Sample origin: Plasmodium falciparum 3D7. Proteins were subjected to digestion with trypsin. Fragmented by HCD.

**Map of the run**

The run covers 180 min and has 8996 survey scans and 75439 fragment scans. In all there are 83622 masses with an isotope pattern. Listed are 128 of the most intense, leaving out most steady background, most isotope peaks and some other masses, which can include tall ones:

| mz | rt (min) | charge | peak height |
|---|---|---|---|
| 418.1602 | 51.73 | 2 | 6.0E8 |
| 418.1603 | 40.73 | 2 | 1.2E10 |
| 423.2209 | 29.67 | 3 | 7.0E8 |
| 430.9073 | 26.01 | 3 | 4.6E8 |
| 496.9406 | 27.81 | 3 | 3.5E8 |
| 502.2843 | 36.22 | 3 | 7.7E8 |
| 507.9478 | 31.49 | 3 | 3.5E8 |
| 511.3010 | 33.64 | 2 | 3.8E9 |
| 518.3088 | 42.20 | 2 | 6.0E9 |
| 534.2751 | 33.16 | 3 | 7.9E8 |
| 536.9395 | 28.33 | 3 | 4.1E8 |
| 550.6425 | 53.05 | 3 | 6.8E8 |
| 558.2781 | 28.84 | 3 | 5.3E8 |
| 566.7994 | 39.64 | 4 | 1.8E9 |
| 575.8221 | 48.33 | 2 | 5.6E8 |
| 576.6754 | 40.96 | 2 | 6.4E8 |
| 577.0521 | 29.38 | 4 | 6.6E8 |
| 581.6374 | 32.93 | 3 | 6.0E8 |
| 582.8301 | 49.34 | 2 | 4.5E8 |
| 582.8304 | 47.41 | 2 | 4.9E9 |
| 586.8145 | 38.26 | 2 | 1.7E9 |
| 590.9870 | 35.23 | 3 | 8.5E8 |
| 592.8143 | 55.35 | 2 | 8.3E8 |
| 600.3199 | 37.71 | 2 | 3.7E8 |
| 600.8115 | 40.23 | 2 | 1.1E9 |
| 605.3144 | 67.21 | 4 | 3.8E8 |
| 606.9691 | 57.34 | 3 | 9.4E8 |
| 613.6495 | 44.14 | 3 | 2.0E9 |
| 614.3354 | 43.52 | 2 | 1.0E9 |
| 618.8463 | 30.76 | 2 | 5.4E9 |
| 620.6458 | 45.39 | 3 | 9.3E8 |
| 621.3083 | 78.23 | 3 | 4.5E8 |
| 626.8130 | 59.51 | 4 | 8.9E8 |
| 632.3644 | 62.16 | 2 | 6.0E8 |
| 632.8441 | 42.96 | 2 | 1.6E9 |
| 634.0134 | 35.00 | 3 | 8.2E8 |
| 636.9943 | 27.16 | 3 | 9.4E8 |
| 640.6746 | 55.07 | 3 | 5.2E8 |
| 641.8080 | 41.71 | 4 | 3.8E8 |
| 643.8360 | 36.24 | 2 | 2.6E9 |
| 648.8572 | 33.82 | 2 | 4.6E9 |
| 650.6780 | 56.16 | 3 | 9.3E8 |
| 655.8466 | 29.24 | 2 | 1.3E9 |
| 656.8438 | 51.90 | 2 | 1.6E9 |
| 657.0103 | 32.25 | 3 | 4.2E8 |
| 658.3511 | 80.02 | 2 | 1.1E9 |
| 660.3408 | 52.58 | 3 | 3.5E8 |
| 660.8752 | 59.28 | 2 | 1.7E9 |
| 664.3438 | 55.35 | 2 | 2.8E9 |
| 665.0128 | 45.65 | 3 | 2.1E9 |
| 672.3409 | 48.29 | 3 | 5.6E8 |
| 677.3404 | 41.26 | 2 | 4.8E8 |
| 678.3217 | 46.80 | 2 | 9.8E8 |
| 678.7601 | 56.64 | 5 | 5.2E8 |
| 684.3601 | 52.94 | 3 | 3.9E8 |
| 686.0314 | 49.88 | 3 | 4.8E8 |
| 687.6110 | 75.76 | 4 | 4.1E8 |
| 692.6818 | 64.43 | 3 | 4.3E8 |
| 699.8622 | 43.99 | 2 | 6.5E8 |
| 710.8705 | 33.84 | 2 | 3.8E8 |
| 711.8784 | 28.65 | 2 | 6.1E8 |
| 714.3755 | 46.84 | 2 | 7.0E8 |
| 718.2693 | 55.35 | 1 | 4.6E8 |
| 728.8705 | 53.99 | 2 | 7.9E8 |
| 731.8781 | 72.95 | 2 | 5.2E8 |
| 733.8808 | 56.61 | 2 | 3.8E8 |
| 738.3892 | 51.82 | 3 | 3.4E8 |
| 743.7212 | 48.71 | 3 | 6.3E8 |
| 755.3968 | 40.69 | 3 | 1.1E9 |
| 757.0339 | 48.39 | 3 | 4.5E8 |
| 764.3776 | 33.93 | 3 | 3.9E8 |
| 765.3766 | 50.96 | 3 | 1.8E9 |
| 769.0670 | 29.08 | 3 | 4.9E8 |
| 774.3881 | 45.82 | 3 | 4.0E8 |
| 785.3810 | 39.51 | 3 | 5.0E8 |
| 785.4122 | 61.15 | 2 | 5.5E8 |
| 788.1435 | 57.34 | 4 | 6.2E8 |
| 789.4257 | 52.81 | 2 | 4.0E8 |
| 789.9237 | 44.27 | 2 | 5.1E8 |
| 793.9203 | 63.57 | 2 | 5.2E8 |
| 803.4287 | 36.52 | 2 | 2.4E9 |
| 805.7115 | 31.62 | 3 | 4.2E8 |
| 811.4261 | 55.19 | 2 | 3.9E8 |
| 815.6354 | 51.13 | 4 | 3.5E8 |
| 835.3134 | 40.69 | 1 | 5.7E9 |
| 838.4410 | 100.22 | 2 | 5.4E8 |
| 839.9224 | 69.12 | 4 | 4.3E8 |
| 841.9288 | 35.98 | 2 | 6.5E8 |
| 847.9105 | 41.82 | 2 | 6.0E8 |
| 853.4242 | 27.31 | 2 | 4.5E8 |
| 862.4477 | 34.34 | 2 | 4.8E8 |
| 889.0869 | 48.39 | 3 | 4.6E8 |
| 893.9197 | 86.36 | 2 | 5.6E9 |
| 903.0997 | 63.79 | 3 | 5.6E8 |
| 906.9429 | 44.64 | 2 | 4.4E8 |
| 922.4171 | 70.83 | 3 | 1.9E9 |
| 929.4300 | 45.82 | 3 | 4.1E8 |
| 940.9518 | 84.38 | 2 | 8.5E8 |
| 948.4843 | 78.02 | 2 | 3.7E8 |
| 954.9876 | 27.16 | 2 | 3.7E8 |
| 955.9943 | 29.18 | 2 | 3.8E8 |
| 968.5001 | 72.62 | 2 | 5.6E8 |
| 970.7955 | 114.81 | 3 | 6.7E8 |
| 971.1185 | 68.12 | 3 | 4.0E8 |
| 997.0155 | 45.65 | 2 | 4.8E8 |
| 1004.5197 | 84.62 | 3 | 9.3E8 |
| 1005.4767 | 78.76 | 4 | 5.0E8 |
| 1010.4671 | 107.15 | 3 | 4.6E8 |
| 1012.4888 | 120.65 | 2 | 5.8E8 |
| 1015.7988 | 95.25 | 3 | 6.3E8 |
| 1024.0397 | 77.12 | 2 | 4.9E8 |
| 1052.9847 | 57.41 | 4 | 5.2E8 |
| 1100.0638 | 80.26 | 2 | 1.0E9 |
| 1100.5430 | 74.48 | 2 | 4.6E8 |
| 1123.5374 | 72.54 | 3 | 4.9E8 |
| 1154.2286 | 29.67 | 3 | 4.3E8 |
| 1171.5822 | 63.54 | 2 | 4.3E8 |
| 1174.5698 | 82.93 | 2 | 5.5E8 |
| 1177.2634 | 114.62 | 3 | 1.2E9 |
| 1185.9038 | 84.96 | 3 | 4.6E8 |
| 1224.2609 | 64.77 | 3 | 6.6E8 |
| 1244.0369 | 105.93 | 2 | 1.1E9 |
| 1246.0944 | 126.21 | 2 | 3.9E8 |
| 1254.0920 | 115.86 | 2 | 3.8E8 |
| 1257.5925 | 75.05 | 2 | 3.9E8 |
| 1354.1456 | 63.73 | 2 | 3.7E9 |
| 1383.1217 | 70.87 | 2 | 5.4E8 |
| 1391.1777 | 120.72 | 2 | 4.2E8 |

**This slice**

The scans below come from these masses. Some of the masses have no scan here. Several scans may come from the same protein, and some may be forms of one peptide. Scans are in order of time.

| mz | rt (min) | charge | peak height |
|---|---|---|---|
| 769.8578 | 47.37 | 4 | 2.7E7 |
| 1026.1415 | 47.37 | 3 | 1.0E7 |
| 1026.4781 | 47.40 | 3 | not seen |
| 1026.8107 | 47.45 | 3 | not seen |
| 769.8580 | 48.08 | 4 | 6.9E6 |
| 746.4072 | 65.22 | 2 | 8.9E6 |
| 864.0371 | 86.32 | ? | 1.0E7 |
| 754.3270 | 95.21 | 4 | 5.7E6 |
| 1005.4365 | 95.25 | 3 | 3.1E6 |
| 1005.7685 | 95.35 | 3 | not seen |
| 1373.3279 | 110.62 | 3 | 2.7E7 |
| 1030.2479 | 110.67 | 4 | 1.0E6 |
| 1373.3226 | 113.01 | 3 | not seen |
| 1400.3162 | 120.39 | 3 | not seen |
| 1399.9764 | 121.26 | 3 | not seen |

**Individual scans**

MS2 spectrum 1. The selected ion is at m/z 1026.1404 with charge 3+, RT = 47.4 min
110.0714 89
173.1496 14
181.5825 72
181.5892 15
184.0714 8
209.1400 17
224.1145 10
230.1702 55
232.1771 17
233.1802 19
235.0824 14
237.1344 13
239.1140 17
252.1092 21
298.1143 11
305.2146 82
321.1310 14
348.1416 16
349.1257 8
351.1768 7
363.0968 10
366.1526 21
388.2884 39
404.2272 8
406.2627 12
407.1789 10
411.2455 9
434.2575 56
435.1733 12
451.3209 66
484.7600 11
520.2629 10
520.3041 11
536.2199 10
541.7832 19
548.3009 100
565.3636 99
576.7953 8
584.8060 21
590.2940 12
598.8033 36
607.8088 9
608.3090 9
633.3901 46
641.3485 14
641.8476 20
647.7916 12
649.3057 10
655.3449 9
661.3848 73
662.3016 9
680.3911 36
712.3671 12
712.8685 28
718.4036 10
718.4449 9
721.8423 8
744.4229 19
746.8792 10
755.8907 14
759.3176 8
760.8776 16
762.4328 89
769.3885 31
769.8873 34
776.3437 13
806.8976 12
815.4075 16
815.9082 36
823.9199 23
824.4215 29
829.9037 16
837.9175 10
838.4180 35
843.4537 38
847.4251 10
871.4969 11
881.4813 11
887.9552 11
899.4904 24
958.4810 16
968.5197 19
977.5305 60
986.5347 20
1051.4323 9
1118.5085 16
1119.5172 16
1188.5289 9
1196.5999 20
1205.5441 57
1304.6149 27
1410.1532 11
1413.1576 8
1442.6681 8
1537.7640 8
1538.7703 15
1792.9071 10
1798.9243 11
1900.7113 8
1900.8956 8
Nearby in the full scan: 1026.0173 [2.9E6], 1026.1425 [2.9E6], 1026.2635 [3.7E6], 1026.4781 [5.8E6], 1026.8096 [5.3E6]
Annotation: 451.3209 y1 +K(tmtpro) | 565.3636 y2 +N | 680.3911 y3 +D | 843.4537 y4 +Y | 958.4810 y5 +D | 1118.5085 y6 +C(cam) | 1205.5441 y7 +S | 1304.6149 y8 +V | 434.2575 b1 +(tmtpro)-E | 548.3009 b2 +N | 661.3848 b3 +I | 762.4328 b4 +T | 899.4904 b5 +H | 647.7916 b8^2 +S(ph)NN | 744.4229 b4-H2O | 881.4813 b5-H2O | 968.5197 b6-H3PO4 | 484.7600 b6-H3PO4^2 | 541.7832 b7-H3PO4^2 | 1196.5999 b8-H3PO4 | 598.8033 b8-H3PO4^2 | 655.3449 b9-H3PO4^2 | 712.3671 b10-H3PO4^2 | 1537.7640 b11-H3PO4 | 769.3885 b11-H3PO4^2 | 837.9175 b12-H3PO4^2 | 406.2627 a1 | 520.3041 a2 | 633.3901 a3 | 871.4969 a5 | 209.1400 int. HV-CO | 224.1145 int. NH-CO | 237.1344 int. HV | 239.1140 int. TH | 252.1092 int. NH | 351.1768 int. NHV | 363.0968 int. SC(cam)D | 366.1526 int. NNH | 110.0714 immonium H | 305.2146 tag ion | 769.8873 b11-H3PO4^2 isotope | 1119.5172 y6 isotope | 1538.7703 b11-H3PO4 isotope
Top hit: (tmtpro)-ENITHS(ph)NNINNHVSC(cam)DYDNK(tmtpro) (near certain, 99%)

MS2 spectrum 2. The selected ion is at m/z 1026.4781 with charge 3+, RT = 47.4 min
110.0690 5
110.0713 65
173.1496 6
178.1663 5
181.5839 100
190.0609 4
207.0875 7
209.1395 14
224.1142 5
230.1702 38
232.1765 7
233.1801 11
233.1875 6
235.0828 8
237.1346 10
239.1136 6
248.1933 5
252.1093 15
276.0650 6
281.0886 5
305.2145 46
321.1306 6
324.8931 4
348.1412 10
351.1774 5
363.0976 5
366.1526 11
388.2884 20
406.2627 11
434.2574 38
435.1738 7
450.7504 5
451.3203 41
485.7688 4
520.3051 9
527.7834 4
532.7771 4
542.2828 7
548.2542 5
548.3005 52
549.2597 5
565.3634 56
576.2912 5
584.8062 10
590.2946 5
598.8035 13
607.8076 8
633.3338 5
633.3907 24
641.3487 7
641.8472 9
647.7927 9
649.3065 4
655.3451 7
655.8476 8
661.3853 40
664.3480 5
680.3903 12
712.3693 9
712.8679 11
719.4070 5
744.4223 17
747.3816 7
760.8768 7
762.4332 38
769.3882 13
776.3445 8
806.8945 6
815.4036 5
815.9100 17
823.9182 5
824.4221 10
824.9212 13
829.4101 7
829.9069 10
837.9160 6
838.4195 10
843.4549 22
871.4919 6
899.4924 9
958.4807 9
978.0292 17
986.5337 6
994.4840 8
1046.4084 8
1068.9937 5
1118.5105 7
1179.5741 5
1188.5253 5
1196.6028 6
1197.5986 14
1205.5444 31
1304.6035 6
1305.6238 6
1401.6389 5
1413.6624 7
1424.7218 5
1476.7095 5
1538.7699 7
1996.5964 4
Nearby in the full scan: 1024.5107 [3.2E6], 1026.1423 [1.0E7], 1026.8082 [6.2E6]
Annotation: 451.3203 y1 +K(tmtpro) | 565.3634 y2 +N | 680.3903 y3 +D | 843.4549 y4 +Y | 958.4807 y5 +D | 1118.5105 y6 +C(cam) | 1205.5444 y7 +S | 1304.6035 y8 +V | 434.2574 b1 +(tmtpro)-E | 548.3005 b2 +N | 661.3853 b3 +I | 762.4332 b4 +T | 899.4924 b5 +H | 647.7927 b8^2 +S(ph)NN | 1188.5253 y7-NH3 | 744.4223 b4-H2O | 1196.6028 b8-H3PO4 | 598.8035 b8-H3PO4^2 | 655.3451 b9-H3PO4^2 | 712.3693 b10-H3PO4^2 | 769.3882 b11-H3PO4^2 | 837.9160 b12-H3PO4^2 | 406.2627 a1 | 520.3051 a2 | 633.3907 a3 | 871.4919 a5 | 209.1395 int. HV-CO | 224.1142 int. NH-CO | 237.1346 int. HV | 239.1136 int. TH | 252.1093 int. NH | 276.0650 int. C(cam)D | 351.1774 int. NHV | 363.0976 int. SC(cam)D | 366.1526 int. NNH | 110.0713 immonium H | 305.2145 tag ion | 655.8476 b9-H3PO4^2 isotope | 712.8679 b10-H3PO4^2 isotope | 838.4195 b12-H3PO4^2 isotope | 1197.5986 b8-H3PO4 isotope
Top hit: (tmtpro)-ENITHS(ph)NNINNHVSC(cam)DYDNK(tmtpro) as its M+1 isotope (near certain, 99%)

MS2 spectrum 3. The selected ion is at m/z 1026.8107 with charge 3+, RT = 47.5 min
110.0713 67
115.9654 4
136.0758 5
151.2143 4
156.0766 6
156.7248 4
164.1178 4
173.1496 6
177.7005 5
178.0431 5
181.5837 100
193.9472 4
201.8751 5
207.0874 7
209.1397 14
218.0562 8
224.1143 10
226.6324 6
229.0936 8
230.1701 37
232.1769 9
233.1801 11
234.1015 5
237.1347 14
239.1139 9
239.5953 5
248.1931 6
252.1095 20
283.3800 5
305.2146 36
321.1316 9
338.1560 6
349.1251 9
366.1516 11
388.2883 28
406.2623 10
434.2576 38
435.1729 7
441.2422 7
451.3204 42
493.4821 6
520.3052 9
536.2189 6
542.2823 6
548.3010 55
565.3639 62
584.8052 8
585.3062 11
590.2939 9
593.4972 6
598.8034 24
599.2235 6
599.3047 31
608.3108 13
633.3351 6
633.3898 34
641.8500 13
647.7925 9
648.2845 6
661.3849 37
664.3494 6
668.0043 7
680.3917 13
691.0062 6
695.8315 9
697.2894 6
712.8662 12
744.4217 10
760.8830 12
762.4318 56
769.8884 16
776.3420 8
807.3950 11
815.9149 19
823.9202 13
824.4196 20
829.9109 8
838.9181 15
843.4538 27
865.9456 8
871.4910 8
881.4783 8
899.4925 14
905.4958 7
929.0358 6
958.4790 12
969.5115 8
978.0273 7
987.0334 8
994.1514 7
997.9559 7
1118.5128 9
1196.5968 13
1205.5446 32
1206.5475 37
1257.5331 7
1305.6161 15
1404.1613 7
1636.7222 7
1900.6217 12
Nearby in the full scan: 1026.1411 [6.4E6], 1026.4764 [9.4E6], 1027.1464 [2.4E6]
Annotation: 451.3204 y1 +K(tmtpro) | 565.3639 y2 +N | 680.3917 y3 +D | 843.4538 y4 +Y | 958.4790 y5 +D | 1118.5128 y6 +C(cam) | 1205.5446 y7 +S | 434.2576 b1 +(tmtpro)-E | 548.3010 b2 +N | 661.3849 b3 +I | 762.4318 b4 +T | 899.4925 b5 +H | 647.7925 b8^2 +S(ph)NN | 1636.7222 b11 +IN(deam)N | 997.9559 y14-NH3^2 | 744.4217 b4-H2O | 881.4783 b5-H2O | 441.2422 b5-H2O^2 | 1196.5968 b8-H3PO4 | 598.8034 b8-H3PO4^2 | 712.8662 b10-H3PO4^2 | 406.2623 a1 | 520.3052 a2 | 633.3898 a3 | 871.4910 a5 | 209.1397 int. HV-CO | 224.1143 int. NH-CO | 229.0936 int. NN | 237.1347 int. HV | 239.1139 int. TH | 252.1095 int. NH | 110.0713 immonium H | 136.0758 immonium Y | 305.2146 tag ion | 599.3047 b8-H3PO4^2 isotope | 1206.5475 y7 isotope
Top hit: (tmtpro)-ENITHS(ph)NNIN(deam)NHVSC(cam)DYDNK(tmtpro) as its M+1 isotope (toss-up, 50%) / (tmtpro)-ENITHS(ph)NNINNHVSC(cam)DYDNK(tmtpro) as its M+2 isotope (long shot, 20%) / (tmtpro)-ENITHS(ph)NNINN(deam)HVSC(cam)DYDNK(tmtpro) as its M+1 isotope (long shot, 20%)
Deamidation and a 13C precursor both add about 1 Da.

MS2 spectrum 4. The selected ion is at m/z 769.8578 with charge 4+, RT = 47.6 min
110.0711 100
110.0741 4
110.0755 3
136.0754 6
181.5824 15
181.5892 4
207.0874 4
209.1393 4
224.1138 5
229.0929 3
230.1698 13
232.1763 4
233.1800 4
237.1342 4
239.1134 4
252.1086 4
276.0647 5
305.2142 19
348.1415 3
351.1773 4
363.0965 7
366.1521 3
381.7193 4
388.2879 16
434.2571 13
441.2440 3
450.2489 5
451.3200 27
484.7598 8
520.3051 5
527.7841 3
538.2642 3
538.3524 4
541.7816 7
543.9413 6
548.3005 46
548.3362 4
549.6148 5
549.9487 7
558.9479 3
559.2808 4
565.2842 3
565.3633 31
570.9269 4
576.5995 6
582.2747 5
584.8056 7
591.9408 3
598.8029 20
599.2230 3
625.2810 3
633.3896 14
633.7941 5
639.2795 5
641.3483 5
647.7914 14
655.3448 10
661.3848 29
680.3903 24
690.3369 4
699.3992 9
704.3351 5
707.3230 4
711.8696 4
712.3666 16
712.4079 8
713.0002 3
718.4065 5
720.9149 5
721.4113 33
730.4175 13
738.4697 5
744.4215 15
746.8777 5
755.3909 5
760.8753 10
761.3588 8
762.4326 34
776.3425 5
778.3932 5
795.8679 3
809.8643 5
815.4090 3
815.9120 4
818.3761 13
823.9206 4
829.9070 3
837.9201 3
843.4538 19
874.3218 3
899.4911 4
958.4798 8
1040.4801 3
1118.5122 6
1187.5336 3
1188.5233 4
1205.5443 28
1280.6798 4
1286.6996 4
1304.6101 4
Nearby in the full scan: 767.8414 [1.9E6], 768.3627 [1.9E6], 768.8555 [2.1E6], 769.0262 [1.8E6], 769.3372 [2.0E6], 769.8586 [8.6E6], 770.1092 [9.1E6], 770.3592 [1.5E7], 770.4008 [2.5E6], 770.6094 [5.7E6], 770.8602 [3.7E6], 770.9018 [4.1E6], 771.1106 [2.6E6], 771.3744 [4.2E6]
The same neutral mass as scan 1, in a different charge state and at about the same time. Shared peaks include that scan's y1, y2, y3, y4, y5, y6, y7 and y8.
Annotation: 451.3200 y1 +K(tmtpro) | 565.3633 y2 +N | 680.3903 y3 +D | 843.4538 y4 +Y | 958.4798 y5 +D | 1118.5122 y6 +C(cam) | 1205.5443 y7 +S | 1304.6101 y8 +V | 434.2571 b1 +(tmtpro)-E | 548.3005 b2 +N | 661.3848 b3 +I | 762.4326 b4 +T | 899.4911 b5 +H | 450.2489 b5^2 | 647.7914 b8^2 +S(ph)NN | 704.3351 b9^2 +I | 761.3588 b10^2 +N | 818.3761 b11^2 +N | 548.3362 y2-NH3 | 1187.5336 y7-H2O | 1188.5233 y7-NH3 | 1040.4801 y15-H3PO4^2 | 744.4215 b4-H2O | 441.2440 b5-H2O^2 | 484.7598 b6-H3PO4^2 | 541.7816 b7-H3PO4^2 | 598.8029 b8-H3PO4^2 | 639.2795 b8-NH3^2 | 655.3448 b9-H3PO4^2 | 712.3666 b10-H3PO4^2 | 809.8643 b11-NH3^2 | 837.9201 b12-H3PO4^2 | 520.3051 a2 | 633.3896 a3 | 209.1393 int. HV-CO | 224.1138 int. NH-CO | 229.0929 int. NN | 237.1342 int. HV | 239.1134 int. TH | 252.1086 int. NH | 276.0647 int. C(cam)D | 351.1773 int. NHV | 363.0965 int. SC(cam)D | 366.1521 int. NNH | 110.0711 immonium H | 136.0754 immonium Y | 305.2142 tag ion
Top hit: (tmtpro)-ENITHS(ph)NNINNHVSC(cam)DYDNK(tmtpro) (near certain, 99%)

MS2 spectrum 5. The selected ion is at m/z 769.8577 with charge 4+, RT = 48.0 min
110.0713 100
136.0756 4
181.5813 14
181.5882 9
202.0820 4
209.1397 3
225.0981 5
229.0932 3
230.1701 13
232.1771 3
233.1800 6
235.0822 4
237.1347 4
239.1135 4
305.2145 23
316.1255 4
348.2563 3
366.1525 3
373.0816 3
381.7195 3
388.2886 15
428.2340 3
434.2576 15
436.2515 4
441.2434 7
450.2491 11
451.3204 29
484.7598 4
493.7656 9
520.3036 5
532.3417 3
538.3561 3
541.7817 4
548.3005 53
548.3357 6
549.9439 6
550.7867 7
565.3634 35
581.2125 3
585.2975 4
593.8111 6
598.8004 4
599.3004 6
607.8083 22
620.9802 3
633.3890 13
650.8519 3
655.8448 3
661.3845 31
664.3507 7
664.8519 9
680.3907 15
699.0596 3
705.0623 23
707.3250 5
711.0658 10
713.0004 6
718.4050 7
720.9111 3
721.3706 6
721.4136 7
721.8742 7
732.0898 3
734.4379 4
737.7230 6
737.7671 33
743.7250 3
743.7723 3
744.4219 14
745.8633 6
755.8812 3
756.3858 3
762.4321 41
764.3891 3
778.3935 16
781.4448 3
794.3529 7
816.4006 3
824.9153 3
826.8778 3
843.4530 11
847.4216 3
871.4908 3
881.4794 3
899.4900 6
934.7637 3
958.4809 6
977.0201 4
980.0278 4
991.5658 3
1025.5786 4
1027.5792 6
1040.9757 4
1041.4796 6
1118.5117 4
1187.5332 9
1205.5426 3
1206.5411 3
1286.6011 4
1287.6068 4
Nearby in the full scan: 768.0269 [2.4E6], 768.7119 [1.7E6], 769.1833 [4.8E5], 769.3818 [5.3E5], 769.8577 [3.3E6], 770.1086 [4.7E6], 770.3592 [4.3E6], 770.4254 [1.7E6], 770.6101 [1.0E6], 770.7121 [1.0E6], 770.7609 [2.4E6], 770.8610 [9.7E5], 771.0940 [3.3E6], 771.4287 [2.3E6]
Same precursor as scan 4 and at about the same time. A modification may sit on another residue here, which would move the fragments between the two sites. Recurring here: scan 4's b5, b5^2, y1, y2, y3, y4, y5 and y6.
Annotation: 451.3204 y1 +K(tmtpro) | 565.3634 y2 +N | 680.3907 y3 +D | 843.4530 y4 +Y | 958.4809 y5 +D | 1118.5117 y6 +C(cam) | 434.2576 b1 +(tmtpro)-E | 548.3005 b2 +N | 661.3845 b3 +I | 762.4321 b4 +T | 899.4900 b5 +H | 450.2491 b5^2 | 493.7656 b6^2 +S | 550.7867 b7^2 +N | 607.8083 b8^2 +N | 664.3507 b9^2 +I | 721.3706 b10^2 +N | 778.3935 b11^2 +N | 548.3357 y2-NH3 | 1187.5332 y7-H3PO4 | 1286.6011 y8-H3PO4 | 744.4219 b4-H2O | 881.4794 b5-H2O | 441.2434 b5-H2O^2 | 484.7598 b6-H2O^2 | 541.7817 b7-H2O^2 | 598.8004 b8-H2O^2 | 599.3004 b8-NH3^2 | 520.3036 a2 | 633.3890 a3 | 734.4379 a4 | 871.4908 a5 | 202.0820 int. SN | 209.1397 int. HV-CO | 225.0981 int. HS | 229.0932 int. NN | 237.1347 int. HV | 239.1135 int. TH | 316.1255 int. SNN | 366.1525 int. NNH | 110.0713 immonium H | 136.0756 immonium Y | 305.2145 tag ion | 664.8519 b9^2 isotope | 721.8742 b10^2 isotope | 1287.6068 y8-H3PO4 isotope
Top hit: (tmtpro)-ENITHSNNINNHVS(ph)C(cam)DYDNK(tmtpro) (near certain, 99%)

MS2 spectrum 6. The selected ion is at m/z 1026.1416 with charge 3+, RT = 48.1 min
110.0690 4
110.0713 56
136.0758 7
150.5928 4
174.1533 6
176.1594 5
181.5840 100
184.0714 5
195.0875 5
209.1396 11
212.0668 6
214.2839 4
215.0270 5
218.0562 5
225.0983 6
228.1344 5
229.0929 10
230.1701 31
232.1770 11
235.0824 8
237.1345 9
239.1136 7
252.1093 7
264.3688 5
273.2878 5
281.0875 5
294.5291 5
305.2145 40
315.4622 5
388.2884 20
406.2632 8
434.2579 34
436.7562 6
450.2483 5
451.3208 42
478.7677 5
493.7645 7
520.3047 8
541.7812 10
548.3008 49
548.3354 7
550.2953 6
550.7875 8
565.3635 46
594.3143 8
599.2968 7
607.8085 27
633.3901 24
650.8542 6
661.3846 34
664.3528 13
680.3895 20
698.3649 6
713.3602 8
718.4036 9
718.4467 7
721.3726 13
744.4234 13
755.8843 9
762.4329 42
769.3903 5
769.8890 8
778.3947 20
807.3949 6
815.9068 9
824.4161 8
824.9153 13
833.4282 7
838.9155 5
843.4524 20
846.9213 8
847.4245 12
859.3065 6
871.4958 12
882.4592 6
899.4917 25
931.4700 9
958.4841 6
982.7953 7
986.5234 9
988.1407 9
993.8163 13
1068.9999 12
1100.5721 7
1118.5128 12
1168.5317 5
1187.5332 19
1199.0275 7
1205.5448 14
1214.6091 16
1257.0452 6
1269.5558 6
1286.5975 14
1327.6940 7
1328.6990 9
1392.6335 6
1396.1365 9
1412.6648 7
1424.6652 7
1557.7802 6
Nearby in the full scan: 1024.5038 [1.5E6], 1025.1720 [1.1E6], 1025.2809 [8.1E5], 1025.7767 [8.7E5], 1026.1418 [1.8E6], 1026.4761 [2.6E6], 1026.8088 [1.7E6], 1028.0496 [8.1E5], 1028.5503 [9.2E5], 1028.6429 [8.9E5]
The same neutral mass as scan 4, in a different charge state. A modification may sit on another residue here, which would move the fragments between the two sites. Shared peaks include scan 4's b5, b5^2, y1, y2, y3, y4, y5 and y6.
Annotation: 451.3208 y1 +K(tmtpro) | 565.3635 y2 +N | 680.3895 y3 +D | 843.4524 y4 +Y | 958.4841 y5 +D | 1118.5128 y6 +C(cam) | 434.2579 b1 +(tmtpro)-E | 548.3008 b2 +N | 661.3846 b3 +I | 762.4329 b4 +T | 899.4917 b5 +H | 450.2483 b5^2 | 986.5234 b6 +S | 493.7645 b6^2 | 1100.5721 b7 +N | 550.7875 b7^2 | 1214.6091 b8 +N | 607.8085 b8^2 | 1327.6940 b9 +I | 664.3528 b9^2 | 721.3726 b10^2 +N | 778.3947 b11^2 +N | 846.9213 b12^2 +H | 1199.0275 b17^2 | 548.3354 y2-NH3 | 1187.5332 y7-H3PO4 | 1286.5975 y8-H3PO4 | 744.4234 b4-H2O | 882.4592 b5-NH3 | 541.7812 b7-H2O^2 | 599.2968 b8-NH3^2 | 769.3903 b11-H2O^2 | 406.2632 a1 | 520.3047 a2 | 633.3901 a3 | 871.4958 a5 | 209.1396 int. HV-CO | 225.0983 int. HS | 228.1344 int. NI | 229.0929 int. NN | 237.1345 int. HV | 239.1136 int. TH | 252.1093 int. NH | 110.0713 immonium H | 136.0758 immonium Y | 305.2145 tag ion | 769.8890 b11-H2O^2 isotope | 847.4245 b12^2 isotope | 1328.6990 b9 isotope
Top hit: (tmtpro)-ENITHSNNINNHVS(ph)C(cam)DYDNK(tmtpro) (near certain, 99%)

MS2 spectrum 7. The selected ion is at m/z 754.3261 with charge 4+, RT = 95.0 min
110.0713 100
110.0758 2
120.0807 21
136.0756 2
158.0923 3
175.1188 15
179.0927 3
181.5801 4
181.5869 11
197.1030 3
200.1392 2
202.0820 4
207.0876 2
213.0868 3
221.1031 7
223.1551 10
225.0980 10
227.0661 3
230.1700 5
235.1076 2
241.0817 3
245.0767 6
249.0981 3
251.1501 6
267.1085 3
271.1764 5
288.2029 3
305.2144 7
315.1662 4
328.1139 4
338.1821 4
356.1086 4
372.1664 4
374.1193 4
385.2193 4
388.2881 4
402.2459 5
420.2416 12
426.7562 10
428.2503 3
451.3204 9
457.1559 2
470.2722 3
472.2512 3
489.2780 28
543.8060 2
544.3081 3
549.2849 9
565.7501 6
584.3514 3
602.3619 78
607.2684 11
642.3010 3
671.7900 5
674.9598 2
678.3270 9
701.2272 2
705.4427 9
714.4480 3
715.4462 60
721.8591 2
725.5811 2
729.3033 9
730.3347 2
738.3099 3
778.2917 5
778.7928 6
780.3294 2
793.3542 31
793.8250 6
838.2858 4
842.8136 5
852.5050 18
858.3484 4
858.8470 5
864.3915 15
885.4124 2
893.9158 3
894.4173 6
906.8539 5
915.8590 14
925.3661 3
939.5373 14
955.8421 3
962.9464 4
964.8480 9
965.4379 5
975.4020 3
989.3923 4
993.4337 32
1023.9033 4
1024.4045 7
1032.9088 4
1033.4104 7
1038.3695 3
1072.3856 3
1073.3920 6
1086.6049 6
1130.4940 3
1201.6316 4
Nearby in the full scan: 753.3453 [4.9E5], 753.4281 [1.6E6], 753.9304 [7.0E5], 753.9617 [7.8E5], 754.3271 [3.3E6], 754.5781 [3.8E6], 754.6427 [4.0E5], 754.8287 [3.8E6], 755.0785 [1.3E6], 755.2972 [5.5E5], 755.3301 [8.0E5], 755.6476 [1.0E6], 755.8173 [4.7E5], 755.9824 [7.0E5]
Annotation: 175.1188 y1 +R | 288.2029 y2 +I | 402.2459 y3 +N | 489.2780 y4 +S | 602.3619 y5 +I | 715.4462 y6 +I | 852.5050 y7 +H | 426.7562 y7^2 | 939.5373 y8 +S | 470.2722 y8^2 | 1086.6049 y9 +F | 543.8060 y9^2 | 1201.6316 y10 +D | 420.2416 b1 +(tmtpro)-D | 549.2849 b2 +E | 678.3270 b3 +E | 793.3542 b4 +D | 864.3915 b5 +A | 993.4337 b6 +E | 1130.4940 b7 +H | 565.7501 b7^2 | 778.2917 b10^2 +T(ph)ED | 842.8136 b11^2 +E | 964.8480 b13^2 +ED | 158.0923 y1-NH3 | 271.1764 y2-NH3 | 385.2193 y3-NH3 | 472.2512 y4-NH3 | 584.3514 y5-H2O | 893.9158 y15-H3PO4^2 | 607.2684 b8-H3PO4^2 | 671.7900 b9-H3PO4^2 | 729.3033 b10-H3PO4^2 | 793.8250 b11-H3PO4^2 | 858.3484 b12-H3PO4^2 | 915.8590 b13-H3PO4^2 | 955.8421 b13-H2O^2 | 989.3923 b14-H3PO4^2 | 1032.9088 b15-H3PO4^2 | 965.4379 a6 | 197.1030 int. SH-CO | 202.0820 int. SN | 207.0876 int. SH-H2O | 223.1551 int. HI-CO | 225.0980 int. SH | 227.0661 int. ED-H2O | 235.1076 int. FS | 245.0767 int. ED | 249.0981 int. EH-H2O | 251.1501 int. HI | 267.1085 int. EH | 315.1662 int. ISN | 338.1821 int. SHI | 356.1086 int. EED-H2O | 372.1664 int. FSH | 374.1193 int. EED | 428.2503 int. IISN | 110.0713 immonium H | 120.0807 immonium F | 305.2144 tag ion | 544.3081 y9^2 isotope | 778.7928 b10^2 isotope | 858.8470 b12-H3PO4^2 isotope | 894.4173 y15-H3PO4^2 isotope | 1033.4104 b15-H3PO4^2 isotope
Top hit: (tmtpro)-DEEDAEHT(ph)EDEEDFSHIISNIR (near certain, 99%)

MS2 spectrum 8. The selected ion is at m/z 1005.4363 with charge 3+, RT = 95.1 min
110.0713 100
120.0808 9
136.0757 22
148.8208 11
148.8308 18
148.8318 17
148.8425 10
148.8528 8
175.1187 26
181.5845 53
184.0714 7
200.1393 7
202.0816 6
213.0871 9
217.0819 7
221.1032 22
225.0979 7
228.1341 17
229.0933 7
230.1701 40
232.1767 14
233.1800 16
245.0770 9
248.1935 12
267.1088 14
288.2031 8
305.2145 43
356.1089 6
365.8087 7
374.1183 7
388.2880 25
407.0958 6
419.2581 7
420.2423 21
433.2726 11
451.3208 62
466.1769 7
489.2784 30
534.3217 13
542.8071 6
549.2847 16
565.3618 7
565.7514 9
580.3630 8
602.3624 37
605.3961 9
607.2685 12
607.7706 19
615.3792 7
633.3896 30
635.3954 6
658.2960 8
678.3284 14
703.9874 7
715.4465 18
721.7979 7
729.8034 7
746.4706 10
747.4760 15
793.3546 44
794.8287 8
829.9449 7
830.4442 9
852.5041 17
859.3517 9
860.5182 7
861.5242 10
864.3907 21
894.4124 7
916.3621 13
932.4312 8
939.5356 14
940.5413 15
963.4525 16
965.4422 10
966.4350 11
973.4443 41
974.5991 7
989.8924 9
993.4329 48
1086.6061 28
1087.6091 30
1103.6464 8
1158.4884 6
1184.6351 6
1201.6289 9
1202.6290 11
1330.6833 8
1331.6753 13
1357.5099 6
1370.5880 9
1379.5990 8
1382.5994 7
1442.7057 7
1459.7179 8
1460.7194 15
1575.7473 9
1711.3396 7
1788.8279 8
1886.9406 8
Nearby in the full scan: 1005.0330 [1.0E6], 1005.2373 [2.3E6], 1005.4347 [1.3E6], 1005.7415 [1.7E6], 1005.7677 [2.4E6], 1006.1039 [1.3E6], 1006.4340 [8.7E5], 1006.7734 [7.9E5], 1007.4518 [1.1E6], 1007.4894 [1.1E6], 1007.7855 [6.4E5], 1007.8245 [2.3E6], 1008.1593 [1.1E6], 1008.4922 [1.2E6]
The same neutral mass as scan 7, in a different charge state and at about the same time. The peaks in common include scan 7's y2, y4, y5, y6, y7, y8, y9 and y10.
Annotation: 175.1187 y1 +R | 288.2031 y2 +I | 489.2784 y4 +SN | 602.3624 y5 +I | 715.4465 y6 +I | 852.5041 y7 +H | 939.5356 y8 +S | 1086.6061 y9 +F | 1201.6289 y10 +D | 1330.6833 y11 +E | 1459.7179 y12 +E | 420.2423 b1 +(tmtpro)-D | 549.2847 b2 +E | 678.3284 b3 +E | 793.3546 b4 +D | 864.3907 b5 +A | 993.4329 b6 +E | 565.7514 b7^2 +H | 607.2685 b8-H3PO4^2 | 965.4422 a6 | 356.1089 int. EED-H2O | 374.1183 int. EED | 110.0713 immonium H | 120.0808 immonium F | 305.2145 tag ion | 940.5413 y8 isotope | 1087.6091 y9 isotope | 1202.6290 y10 isotope
Top hit: (tmtpro)-DEEDAEHT(ph)EDEEDFSHIISNIR (near certain, 99%)

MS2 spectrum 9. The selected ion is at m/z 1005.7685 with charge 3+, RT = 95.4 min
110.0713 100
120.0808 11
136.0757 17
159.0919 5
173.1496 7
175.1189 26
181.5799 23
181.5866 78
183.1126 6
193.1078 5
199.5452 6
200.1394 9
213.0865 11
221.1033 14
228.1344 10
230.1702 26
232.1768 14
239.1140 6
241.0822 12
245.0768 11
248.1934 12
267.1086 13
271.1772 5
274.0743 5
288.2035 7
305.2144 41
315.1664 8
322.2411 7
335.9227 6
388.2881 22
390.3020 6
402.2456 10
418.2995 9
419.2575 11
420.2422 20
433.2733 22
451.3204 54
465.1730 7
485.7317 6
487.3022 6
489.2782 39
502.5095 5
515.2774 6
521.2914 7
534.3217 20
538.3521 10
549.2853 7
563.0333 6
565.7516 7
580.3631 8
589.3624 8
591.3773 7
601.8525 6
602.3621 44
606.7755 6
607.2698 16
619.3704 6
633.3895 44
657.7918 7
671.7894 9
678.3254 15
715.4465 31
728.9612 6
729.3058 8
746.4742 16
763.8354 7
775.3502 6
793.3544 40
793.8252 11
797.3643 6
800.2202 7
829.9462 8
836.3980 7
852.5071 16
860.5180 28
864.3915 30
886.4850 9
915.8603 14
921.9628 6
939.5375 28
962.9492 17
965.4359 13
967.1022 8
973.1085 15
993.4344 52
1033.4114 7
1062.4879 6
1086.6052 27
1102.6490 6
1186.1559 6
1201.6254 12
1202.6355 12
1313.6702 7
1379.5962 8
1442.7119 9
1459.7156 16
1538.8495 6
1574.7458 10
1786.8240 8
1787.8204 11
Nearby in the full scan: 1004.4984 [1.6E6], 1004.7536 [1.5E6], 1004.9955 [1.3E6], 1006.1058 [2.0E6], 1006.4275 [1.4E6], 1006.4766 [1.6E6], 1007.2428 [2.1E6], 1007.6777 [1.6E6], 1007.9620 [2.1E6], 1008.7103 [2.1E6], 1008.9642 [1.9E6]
Annotation: 175.1189 y1 +R | 288.2035 y2 +I | 402.2456 y3 +N | 489.2782 y4 +S | 602.3621 y5 +I | 715.4465 y6 +I | 852.5071 y7 +H | 939.5375 y8 +S | 1086.6052 y9 +F | 1201.6254 y10 +D | 1459.7156 y12 +EE | 1574.7458 y13 +D | 420.2422 b1 +(tmtpro)-D | 549.2853 b2 +E | 678.3254 b3 +E | 793.3544 b4 +D | 864.3915 b5 +A | 993.4344 b6 +E | 565.7516 b7^2 +H | 271.1772 y2-NH3 | 1786.8240 y15-H3PO4 | 1062.4879 y18-H3PO4^2 | 775.3502 b4-H2O | 607.2698 b8-H3PO4^2 | 671.7894 b9-H3PO4^2 | 729.3058 b10-H3PO4^2 | 793.8252 b11-H3PO4^2 | 915.8603 b13-H3PO4^2 | 521.2914 a2 | 836.3980 a5 | 965.4359 a6 | 200.1394 int. NI-CO | 228.1344 int. NI | 239.1140 int. EH-CO | 245.0768 int. ED | 267.1086 int. EH | 315.1664 int. ISN | 110.0713 immonium H | 120.0808 immonium F | 305.2144 tag ion | 1202.6355 y10 isotope | 1787.8204 y15-H3PO4 isotope
Top hit: (tmtpro)-DEEDAEHT(ph)EDEEDFSHIISNIR as its M+1 isotope (near certain, 99%)

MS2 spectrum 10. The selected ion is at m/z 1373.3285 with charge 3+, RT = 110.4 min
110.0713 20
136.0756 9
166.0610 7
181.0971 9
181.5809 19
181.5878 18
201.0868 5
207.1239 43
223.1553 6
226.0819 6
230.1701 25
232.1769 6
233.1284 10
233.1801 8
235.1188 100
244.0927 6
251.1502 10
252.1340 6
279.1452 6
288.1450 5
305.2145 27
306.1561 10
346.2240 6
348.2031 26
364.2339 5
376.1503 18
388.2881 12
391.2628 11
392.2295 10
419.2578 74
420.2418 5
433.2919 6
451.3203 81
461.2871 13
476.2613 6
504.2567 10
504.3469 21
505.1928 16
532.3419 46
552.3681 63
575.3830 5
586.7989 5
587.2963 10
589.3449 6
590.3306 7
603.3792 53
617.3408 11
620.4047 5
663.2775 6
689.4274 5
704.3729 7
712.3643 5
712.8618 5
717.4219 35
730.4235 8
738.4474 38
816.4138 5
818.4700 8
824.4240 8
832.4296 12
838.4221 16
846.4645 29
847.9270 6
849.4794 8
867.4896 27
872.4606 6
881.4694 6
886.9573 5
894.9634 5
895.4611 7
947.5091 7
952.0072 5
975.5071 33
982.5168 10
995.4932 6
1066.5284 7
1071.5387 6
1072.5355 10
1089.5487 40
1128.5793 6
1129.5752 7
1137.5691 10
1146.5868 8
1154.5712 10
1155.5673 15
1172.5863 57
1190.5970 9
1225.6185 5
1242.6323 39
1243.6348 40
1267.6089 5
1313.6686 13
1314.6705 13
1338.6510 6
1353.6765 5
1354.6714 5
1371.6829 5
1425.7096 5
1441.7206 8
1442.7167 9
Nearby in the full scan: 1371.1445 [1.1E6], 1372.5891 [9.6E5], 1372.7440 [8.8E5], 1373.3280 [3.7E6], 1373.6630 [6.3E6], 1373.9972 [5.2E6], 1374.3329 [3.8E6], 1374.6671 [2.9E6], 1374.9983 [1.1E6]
Annotation: 451.3203 y1 +K(tmtpro) | 552.3681 y2 +T | 738.4474 y3 +W | 867.4896 y4 +E | 982.5168 y5 +D | 1242.6323 y7 +PY | 1313.6686 y8 +A | 1442.7167 y9 +E | 419.2578 b1 +(tmtpro)-N | 532.3419 b2 +L | 603.3792 b3 +A | 717.4219 b4 +N | 846.4645 b5 +E | 975.5071 b6 +E | 1089.5487 b7 +N | 1267.6089 b19^2 | 849.4794 y4-H2O | 712.8618 y9-H2O^2 | 1071.5387 b7-H2O | 1172.5863 b8-H3PO4 | 1441.7206 b11-H3PO4 | 838.4221 b13-H3PO4^2 | 894.9634 b14-H3PO4^2 | 391.2628 a1 | 504.3469 a2 | 575.3830 a3 | 689.4274 a4 | 818.4700 a5 | 947.5091 a6 | 201.0868 int. AE | 207.1239 int. PH-CO | 223.1553 int. HL-CO | 226.0819 int. NE-H2O | 235.1188 int. PH | 244.0927 int. NE | 251.1502 int. HL | 306.1561 int. APH | 348.2031 int. PHL | 364.2339 int. HLI | 376.1503 int. PYD | 461.2871 int. PHLI | 504.2567 int. PTAPH | 505.1928 int. PYDE | 590.3306 int. PHLIE | 617.3408 int. PTAPHL | 704.3729 int. PHLIEN | 110.0713 immonium H | 136.0756 immonium Y | 305.2145 tag ion | 895.4611 b14-H3PO4^2 isotope | 1243.6348 y7 isotope | 1314.6705 y8 isotope
Top hit: (tmtpro)-NLANEENT(ph)PTAPHLIENQYAAEAPYDEWTK(tmtpro) (toss-up, 55%) / (tmtpro)-NLANEENTPT(ph)APHLIENQYAAEAPYDEWTK(tmtpro) (toss-up, 45%)
Positional isomers that this scan does not fully resolve.

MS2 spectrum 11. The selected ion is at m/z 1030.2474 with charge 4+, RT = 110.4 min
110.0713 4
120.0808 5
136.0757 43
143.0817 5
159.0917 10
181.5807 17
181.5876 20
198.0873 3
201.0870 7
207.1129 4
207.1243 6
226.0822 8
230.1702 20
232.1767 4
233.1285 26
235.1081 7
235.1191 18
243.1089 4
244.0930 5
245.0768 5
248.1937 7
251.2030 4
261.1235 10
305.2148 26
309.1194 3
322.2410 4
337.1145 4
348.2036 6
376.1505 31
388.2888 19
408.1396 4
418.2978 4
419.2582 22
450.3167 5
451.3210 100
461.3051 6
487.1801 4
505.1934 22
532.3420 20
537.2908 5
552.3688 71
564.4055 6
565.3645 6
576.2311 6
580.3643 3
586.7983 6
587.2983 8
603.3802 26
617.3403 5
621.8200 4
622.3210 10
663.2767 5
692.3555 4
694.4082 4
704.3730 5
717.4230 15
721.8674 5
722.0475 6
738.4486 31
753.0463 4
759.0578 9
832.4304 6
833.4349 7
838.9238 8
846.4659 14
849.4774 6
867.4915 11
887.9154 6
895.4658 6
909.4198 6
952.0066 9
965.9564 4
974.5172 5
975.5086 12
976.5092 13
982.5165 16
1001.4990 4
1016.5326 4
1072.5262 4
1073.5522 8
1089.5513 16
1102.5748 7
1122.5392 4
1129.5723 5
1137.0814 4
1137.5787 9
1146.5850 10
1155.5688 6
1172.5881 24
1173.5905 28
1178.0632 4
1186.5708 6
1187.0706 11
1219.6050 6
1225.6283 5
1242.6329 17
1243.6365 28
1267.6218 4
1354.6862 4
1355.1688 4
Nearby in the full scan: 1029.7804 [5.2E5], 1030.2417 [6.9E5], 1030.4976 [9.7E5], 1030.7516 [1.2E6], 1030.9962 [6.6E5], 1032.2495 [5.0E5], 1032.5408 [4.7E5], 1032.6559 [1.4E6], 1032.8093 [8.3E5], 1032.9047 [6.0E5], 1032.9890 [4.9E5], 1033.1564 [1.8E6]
Annotation: 451.3210 y1 +K(tmtpro) | 552.3688 y2 +T | 738.4486 y3 +W | 867.4915 y4 +E | 982.5165 y5 +D | 1242.6329 y7 +PY | 621.8200 y7^2 | 721.8674 y9^2 +EA | 419.2582 b1 +(tmtpro)-N | 532.3420 b2 +L | 603.3802 b3 +A | 717.4230 b4 +N | 846.4659 b5 +E | 975.5086 b6 +E | 1089.5513 b7 +N | 849.4774 y4-H2O | 1072.5262 b7-NH3 | 1172.5881 b8-H3PO4 | 1137.0814 b18-H3PO4^2 | 143.0817 int. AA | 201.0870 int. AE | 207.1129 int. YA-CO | 207.1243 int. PH-CO | 226.0822 int. NE-H2O | 233.1285 int. PY-CO | 235.1081 int. YA | 235.1191 int. PH | 243.1089 int. NQ | 244.0930 int. NE | 245.0768 int. DE | 261.1235 int. PY | 348.2036 int. PHL | 376.1505 int. PYD | 408.1396 int. YDE | 487.1801 int. NEEN | 505.1934 int. PYDE | 617.3403 int. PTAPHL | 704.3730 int. PHLIEN | 110.0713 immonium H | 136.0757 immonium Y | 159.0917 immonium W | 305.2148 tag ion | 976.5092 b6 isotope | 1137.5787 b18-H3PO4^2 isotope | 1173.5905 b8-H3PO4 isotope
Top hit: (tmtpro)-NLANEENT(ph)PTAPHLIENQYAAEAPYDEWTK(tmtpro) (very likely, 95%)

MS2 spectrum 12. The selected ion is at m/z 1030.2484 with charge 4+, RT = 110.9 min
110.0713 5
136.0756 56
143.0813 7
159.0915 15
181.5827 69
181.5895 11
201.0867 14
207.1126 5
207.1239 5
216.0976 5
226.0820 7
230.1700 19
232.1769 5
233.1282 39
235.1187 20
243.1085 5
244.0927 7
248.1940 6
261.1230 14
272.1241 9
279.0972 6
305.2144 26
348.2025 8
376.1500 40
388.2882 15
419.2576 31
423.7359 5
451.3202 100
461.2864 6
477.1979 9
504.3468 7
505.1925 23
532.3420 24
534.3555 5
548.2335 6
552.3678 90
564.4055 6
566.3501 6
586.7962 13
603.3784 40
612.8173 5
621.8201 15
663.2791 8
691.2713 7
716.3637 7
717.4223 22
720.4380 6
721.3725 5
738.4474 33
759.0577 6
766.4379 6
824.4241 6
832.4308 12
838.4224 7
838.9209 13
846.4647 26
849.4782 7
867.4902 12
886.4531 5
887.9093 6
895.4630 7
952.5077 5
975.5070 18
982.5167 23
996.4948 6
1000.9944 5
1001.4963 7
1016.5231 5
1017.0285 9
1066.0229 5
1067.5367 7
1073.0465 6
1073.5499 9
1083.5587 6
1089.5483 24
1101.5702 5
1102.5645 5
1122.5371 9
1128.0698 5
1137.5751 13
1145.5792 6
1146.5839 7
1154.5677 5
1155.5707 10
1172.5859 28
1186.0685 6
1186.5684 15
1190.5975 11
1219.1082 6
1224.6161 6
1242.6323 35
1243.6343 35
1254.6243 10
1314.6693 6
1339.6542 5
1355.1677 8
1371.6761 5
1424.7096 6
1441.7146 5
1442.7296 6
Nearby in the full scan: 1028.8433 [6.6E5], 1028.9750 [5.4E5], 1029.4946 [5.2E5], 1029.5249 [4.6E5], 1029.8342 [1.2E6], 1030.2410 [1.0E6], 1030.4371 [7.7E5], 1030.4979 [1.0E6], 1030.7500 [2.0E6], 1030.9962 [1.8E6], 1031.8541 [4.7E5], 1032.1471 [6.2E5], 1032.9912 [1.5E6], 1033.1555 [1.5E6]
Same precursor as scan 11 and at about the same time. The peaks in common include scan 11's b7, y1, y2, y3, y4, y5, y7 and y7^2.
Annotation: 451.3202 y1 +K(tmtpro) | 552.3678 y2 +T | 738.4474 y3 +W | 867.4902 y4 +E | 982.5167 y5 +D | 1145.5792 y6 +Y | 1242.6323 y7 +P | 621.8201 y7^2 | 1424.7096 y22^2 | 419.2576 b1 +(tmtpro)-N | 532.3420 b2 +L | 603.3784 b3 +A | 717.4223 b4 +N | 846.4647 b5 +E | 975.5070 b6 +E | 1089.5483 b7 +N | 1186.0685 b18^2 | 534.3555 y2-H2O | 720.4380 y3-H2O | 849.4782 y4-H2O | 1224.6161 y7-H2O | 612.8173 y7-H2O^2 | 1172.5859 b8-H3PO4 | 1441.7146 b11-H3PO4 | 838.4224 b13-H3PO4^2 | 1073.0465 b17-H3PO4^2 | 504.3468 a2 | 143.0813 int. AA | 201.0867 int. AE | 207.1239 int. PH-CO | 216.0976 int. NE-CO | 226.0820 int. NE-H2O | 233.1282 int. PY-CO | 235.1187 int. PH | 243.1085 int. NQ | 244.0927 int. NE | 261.1230 int. PY | 272.1241 int. AAE | 279.0972 int. YD | 348.2025 int. PHL | 376.1500 int. PYD | 461.2864 int. PHLI | 505.1925 int. PYDE | 691.2713 int. PYDEW | 110.0713 immonium H | 136.0756 immonium Y | 159.0915 immonium W | 305.2144 tag ion | 838.9209 b13-H3PO4^2 isotope | 1073.5499 b17-H3PO4^2 isotope | 1146.5839 y6 isotope | 1186.5684 b18^2 isotope | 1243.6343 y7 isotope | 1442.7296 b11-H3PO4 isotope
Top hit: (tmtpro)-NLANEENT(ph)PTAPHLIENQYAAEAPYDEWTK(tmtpro) (likely, 80%) / (tmtpro)-NLANEENTPT(ph)APHLIENQYAAEAPYDEWTK(tmtpro) (long shot, 15%)
Positional isomers that this scan does not fully resolve.

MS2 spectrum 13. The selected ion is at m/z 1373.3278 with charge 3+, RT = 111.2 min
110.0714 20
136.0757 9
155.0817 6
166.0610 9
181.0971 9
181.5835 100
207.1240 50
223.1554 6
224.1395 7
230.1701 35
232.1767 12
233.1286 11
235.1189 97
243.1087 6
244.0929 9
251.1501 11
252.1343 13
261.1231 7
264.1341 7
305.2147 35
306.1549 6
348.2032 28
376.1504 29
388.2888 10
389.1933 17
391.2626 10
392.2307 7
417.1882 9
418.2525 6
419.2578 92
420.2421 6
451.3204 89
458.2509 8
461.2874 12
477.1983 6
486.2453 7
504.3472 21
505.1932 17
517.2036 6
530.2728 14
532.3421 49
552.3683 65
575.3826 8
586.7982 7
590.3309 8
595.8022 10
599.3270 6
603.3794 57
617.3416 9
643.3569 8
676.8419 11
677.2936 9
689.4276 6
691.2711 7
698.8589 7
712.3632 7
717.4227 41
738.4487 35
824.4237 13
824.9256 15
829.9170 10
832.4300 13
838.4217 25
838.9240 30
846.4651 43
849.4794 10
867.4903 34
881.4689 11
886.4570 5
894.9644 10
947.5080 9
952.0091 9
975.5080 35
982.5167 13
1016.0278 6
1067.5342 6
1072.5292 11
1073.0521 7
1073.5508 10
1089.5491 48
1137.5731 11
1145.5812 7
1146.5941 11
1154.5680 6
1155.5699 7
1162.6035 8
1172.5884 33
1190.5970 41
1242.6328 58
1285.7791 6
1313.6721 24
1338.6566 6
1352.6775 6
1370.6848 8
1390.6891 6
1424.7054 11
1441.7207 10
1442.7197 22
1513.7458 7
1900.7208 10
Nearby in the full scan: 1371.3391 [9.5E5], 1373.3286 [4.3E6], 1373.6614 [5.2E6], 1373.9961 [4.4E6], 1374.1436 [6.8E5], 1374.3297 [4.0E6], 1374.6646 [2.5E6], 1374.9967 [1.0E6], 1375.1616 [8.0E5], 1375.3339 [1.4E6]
Same neutral mass as scan 11, in a different charge state. A modification may sit on another residue here, which would move the fragments between the two sites. The peaks in common include that scan's b6, b7, y1, y2, y3, y4, y5 and y7.
Annotation: 451.3204 y1 +K(tmtpro) | 552.3683 y2 +T | 738.4487 y3 +W | 867.4903 y4 +E | 982.5167 y5 +D | 1145.5812 y6 +Y | 1242.6328 y7 +P | 1313.6721 y8 +A | 1442.7197 y9 +E | 1513.7458 y10 +A | 419.2578 b1 +(tmtpro)-N | 532.3421 b2 +L | 603.3794 b3 +A | 717.4227 b4 +N | 846.4651 b5 +E | 975.5080 b6 +E | 1089.5491 b7 +N | 1190.5970 b8 +T | 849.4794 y4-H2O | 1424.7054 y9-H2O | 1072.5292 b7-NH3 | 1172.5884 b8-H2O | 1370.6848 b10-H3PO4 | 1441.7207 b11-H3PO4 | 838.4217 b13-H3PO4^2 | 894.9644 b14-H3PO4^2 | 1016.0278 b16-H3PO4^2 | 1073.0521 b17-H3PO4^2 | 391.2626 a1 | 504.3472 a2 | 575.3826 a3 | 689.4276 a4 | 947.5080 a6 | 1162.6035 a8 | 207.1240 int. PH-CO | 223.1554 int. HL-CO | 233.1286 int. PY-CO | 235.1189 int. PH | 243.1087 int. NQ | 244.0929 int. NE | 251.1501 int. HL | 261.1231 int. PY | 306.1549 int. APH | 348.2032 int. PHL | 376.1504 int. PYD | 461.2874 int. PHLI | 505.1932 int. PYDE | 590.3309 int. PHLIE | 691.2711 int. PYDEW | 110.0714 immonium H | 136.0757 immonium Y | 305.2147 tag ion | 838.9240 b13-H3PO4^2 isotope | 1073.5508 b17-H3PO4^2 isotope
Top hit: (tmtpro)-NLANEENTPT(ph)APHLIENQYAAEAPYDEWTK(tmtpro) (very likely, 95%)

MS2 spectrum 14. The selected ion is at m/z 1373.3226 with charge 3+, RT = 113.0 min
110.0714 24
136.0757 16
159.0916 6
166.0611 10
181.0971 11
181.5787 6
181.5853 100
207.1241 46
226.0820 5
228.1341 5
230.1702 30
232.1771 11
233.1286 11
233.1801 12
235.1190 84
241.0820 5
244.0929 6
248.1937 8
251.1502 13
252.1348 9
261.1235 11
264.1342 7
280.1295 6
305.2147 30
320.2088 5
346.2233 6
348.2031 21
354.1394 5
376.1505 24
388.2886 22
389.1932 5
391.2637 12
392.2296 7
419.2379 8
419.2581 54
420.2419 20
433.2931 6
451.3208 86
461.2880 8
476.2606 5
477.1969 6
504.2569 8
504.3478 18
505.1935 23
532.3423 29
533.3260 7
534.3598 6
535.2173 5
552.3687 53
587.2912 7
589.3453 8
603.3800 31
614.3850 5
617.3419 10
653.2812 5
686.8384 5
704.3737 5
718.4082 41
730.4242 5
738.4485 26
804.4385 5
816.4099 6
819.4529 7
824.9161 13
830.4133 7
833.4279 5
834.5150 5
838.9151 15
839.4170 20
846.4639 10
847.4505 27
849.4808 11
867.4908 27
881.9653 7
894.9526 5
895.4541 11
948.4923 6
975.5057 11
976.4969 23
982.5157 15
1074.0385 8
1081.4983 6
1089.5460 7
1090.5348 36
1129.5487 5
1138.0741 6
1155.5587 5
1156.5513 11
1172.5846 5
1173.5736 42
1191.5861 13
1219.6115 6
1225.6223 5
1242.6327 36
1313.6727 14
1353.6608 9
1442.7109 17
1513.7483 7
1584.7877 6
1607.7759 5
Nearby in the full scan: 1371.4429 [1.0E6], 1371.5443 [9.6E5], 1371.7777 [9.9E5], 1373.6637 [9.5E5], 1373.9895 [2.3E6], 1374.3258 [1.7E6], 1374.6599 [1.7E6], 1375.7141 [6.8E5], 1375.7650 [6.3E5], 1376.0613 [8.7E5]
Same neutral mass as scan 11, at another charge, but 3 min later. Recurring here: that scan's b6, b7, y1, y2, y3, y4, y5 and y7.
Annotation: 451.3208 y1 +K(tmtpro) | 552.3687 y2 +T | 738.4485 y3 +W | 867.4908 y4 +E | 982.5157 y5 +D | 1242.6327 y7 +PY | 1313.6727 y8 +A | 1442.7109 y9 +E | 1513.7483 y10 +A | 1584.7877 y11 +A | 419.2581 b1 +(tmtpro)-N | 532.3423 b2 +L | 603.3800 b3 +A | 846.4639 b5 +NE | 975.5057 b6 +E | 1089.5460 b7 +N | 534.3598 y2-H2O | 849.4808 y4-H2O | 1172.5846 b8-H3PO4 | 391.2637 a1 | 504.3478 a2 | 348.2031 int. PHL | 376.1505 int. PYD | 419.2379 int. APHL | 461.2880 int. PHLI | 504.2569 int. PTAPH | 505.1935 int. PYDE | 535.2173 int. ENQY | 617.3419 int. PTAPHL | 704.3737 int. PHLIEN | 110.0714 immonium H | 136.0757 immonium Y | 159.0916 immonium W | 305.2147 tag ion
Top hit: (tmtpro)-NLANEENT(ph)PTAPHLIENQYAAEAPYDEWTK(tmtpro) (likely, 65%) / (tmtpro)-NLANEENTPT(ph)APHLIENQYAAEAPYDEWTK(tmtpro) (long shot, 30%)
Positional isomers that this scan does not fully resolve.

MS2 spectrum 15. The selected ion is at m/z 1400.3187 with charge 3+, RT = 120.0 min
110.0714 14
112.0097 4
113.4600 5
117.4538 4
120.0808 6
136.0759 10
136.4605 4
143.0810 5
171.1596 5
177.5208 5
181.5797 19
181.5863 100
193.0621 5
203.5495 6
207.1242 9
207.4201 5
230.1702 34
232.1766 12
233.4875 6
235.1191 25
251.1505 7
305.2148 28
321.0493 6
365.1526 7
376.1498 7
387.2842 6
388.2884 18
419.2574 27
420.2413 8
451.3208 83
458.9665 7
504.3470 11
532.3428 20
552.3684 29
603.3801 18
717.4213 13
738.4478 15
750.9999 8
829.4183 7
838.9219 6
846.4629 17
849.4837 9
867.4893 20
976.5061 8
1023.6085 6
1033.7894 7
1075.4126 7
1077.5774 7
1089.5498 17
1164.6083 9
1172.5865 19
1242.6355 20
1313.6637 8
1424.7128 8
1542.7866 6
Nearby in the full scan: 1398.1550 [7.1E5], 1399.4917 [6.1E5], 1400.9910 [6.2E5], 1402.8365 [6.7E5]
Annotation: 451.3208 y1 +K(tmtpro) | 552.3684 y2 +T | 738.4478 y3 +W | 867.4893 y4 +E | 1242.6355 y7 +PYD | 1313.6637 y8 +A | 419.2574 b1 +(tmtpro)-N | 532.3428 b2 +L | 603.3801 b3 +A | 717.4213 b4 +N | 846.4629 b5 +E | 1089.5498 b7 +EN | 849.4837 y4-H2O | 1424.7128 y9-H2O | 1172.5865 b8-H3PO4 | 504.3470 a2 | 143.0810 int. AA | 207.1242 int. PH-CO | 235.1191 int. PH | 251.1505 int. HL | 376.1498 int. PYD | 110.0714 immonium H | 136.0759 immonium Y | 305.2148 tag ion
Top hit: (tmtpro)-NLANEENT(ph)PT(ph)APHLIENQYAAEAPYDEWTK(tmtpro) as its M+1 isotope (toss-up, 40%) / (tmtpro)-NLANEENT(ph)PTAPHLIENQY(ph)AAEAPYDEWTK(tmtpro) as its M+1 isotope (toss-up, 40%) / other (long shot, 20%)
Positional isomers that this scan does not fully resolve.

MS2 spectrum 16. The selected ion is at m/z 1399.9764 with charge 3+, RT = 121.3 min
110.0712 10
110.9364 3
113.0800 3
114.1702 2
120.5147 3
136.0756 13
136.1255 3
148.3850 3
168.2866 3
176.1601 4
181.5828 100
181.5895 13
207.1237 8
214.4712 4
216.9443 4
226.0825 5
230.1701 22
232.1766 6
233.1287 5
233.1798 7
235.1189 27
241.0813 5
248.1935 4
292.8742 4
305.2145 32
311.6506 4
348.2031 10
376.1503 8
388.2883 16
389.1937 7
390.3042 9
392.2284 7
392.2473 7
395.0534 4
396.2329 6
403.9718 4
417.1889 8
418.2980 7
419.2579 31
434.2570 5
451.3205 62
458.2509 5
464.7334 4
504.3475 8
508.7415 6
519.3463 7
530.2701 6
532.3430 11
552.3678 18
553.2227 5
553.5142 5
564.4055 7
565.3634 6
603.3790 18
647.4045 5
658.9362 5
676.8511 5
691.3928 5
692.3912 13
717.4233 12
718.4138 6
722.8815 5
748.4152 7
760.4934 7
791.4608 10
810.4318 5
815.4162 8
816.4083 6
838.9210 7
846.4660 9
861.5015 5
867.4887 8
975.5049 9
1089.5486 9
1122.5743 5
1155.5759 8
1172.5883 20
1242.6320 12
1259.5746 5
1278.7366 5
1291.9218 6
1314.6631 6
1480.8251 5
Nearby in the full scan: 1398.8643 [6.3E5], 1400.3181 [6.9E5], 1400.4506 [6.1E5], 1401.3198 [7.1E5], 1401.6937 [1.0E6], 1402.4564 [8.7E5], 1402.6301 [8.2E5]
Annotation: 451.3205 y1 +K(tmtpro) | 552.3678 y2 +T | 867.4887 y4 +EW | 1242.6320 y7 +PYD | 419.2579 b1 +(tmtpro)-N | 532.3430 b2 +L | 603.3790 b3 +A | 717.4233 b4 +N | 846.4660 b5 +E | 975.5049 b6 +E | 1089.5486 b7 +N | 1172.5883 b8-H3PO4 | 504.3475 a2 | 348.2031 int. PHL | 376.1503 int. PYD | 110.0712 immonium H | 136.0756 immonium Y | 305.2145 tag ion
Top hit: (tmtpro)-NLANEENT(ph)PT(ph)APHLIENQYAAEAPYDEWTK(tmtpro) (toss-up, 45%) / (tmtpro)-NLANEENT(ph)PTAPHLIENQY(ph)AAEAPYDEWTK(tmtpro) (toss-up, 40%) / other (long shot, 15%)
Positional isomers that this scan does not fully resolve.

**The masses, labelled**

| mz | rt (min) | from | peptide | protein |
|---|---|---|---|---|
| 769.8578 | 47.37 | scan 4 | (tmtpro)-ENITHS(ph)NNINNHVSC(cam)DYDNK(tmtpro) | PUB domain-containing protein, putative (Q8IES1) |
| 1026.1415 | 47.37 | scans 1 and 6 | (tmtpro)-ENITHSNNINNHVS(ph)C(cam)DYDNK(tmtpro) | PUB domain-containing protein, putative (Q8IES1) |
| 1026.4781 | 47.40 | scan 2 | (tmtpro)-ENITHS(ph)NNINNHVSC(cam)DYDNK(tmtpro) as its M+1 isotope | PUB domain-containing protein, putative (Q8IES1) |
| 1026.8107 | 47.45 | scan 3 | (tmtpro)-ENITHS(ph)NNIN(deam)NHVSC(cam)DYDNK(tmtpro) as its M+1 isotope (uncertain) | PUB domain-containing protein, putative (Q8IES1) |
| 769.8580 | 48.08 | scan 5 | (tmtpro)-ENITHSNNINNHVS(ph)C(cam)DYDNK(tmtpro) | PUB domain-containing protein, putative (Q8IES1) |
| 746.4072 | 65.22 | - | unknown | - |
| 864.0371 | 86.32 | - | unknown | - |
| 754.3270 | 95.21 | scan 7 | (tmtpro)-DEEDAEHT(ph)EDEEDFSHIISNIR | PUB domain-containing protein, putative (Q8IES1) |
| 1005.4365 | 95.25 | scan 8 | (tmtpro)-DEEDAEHT(ph)EDEEDFSHIISNIR | PUB domain-containing protein, putative (Q8IES1) |
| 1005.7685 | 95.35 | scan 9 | (tmtpro)-DEEDAEHT(ph)EDEEDFSHIISNIR as its M+1 isotope | PUB domain-containing protein, putative (Q8IES1) |
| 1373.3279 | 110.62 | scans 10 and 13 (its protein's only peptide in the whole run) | (tmtpro)-NLANEENTPT(ph)APHLIENQYAAEAPYDEWTK(tmtpro) | RPS2 (rests on one peptide) |
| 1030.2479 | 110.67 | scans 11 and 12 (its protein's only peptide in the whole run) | (tmtpro)-NLANEENT(ph)PTAPHLIENQYAAEAPYDEWTK(tmtpro) | RPS2 (rests on one peptide) |
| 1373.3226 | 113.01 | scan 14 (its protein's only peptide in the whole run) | (tmtpro)-NLANEENT(ph)PTAPHLIENQYAAEAPYDEWTK(tmtpro) (site uncertain) | RPS2 (rests on one peptide) |
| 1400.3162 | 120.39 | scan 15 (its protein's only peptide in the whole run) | (tmtpro)-NLANEENT(ph)PT(ph)APHLIENQYAAEAPYDEWTK(tmtpro) as its M+1 isotope (only a guess) | RPS2, if the peptide is right (rests on one peptide) |
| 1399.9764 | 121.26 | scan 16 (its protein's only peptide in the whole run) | (tmtpro)-NLANEENT(ph)PT(ph)APHLIENQYAAEAPYDEWTK(tmtpro) (site uncertain) | RPS2 (rests on one peptide) |

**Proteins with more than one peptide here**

- Scans 1, 2, 3, 4, 5, 6, 7, 8 and 9: 2 peptides of PUB domain-containing protein, putative (PF3D7_1304400, Q8IES1). These scans cover residues 151-170 and 465-486 of its 613 residues.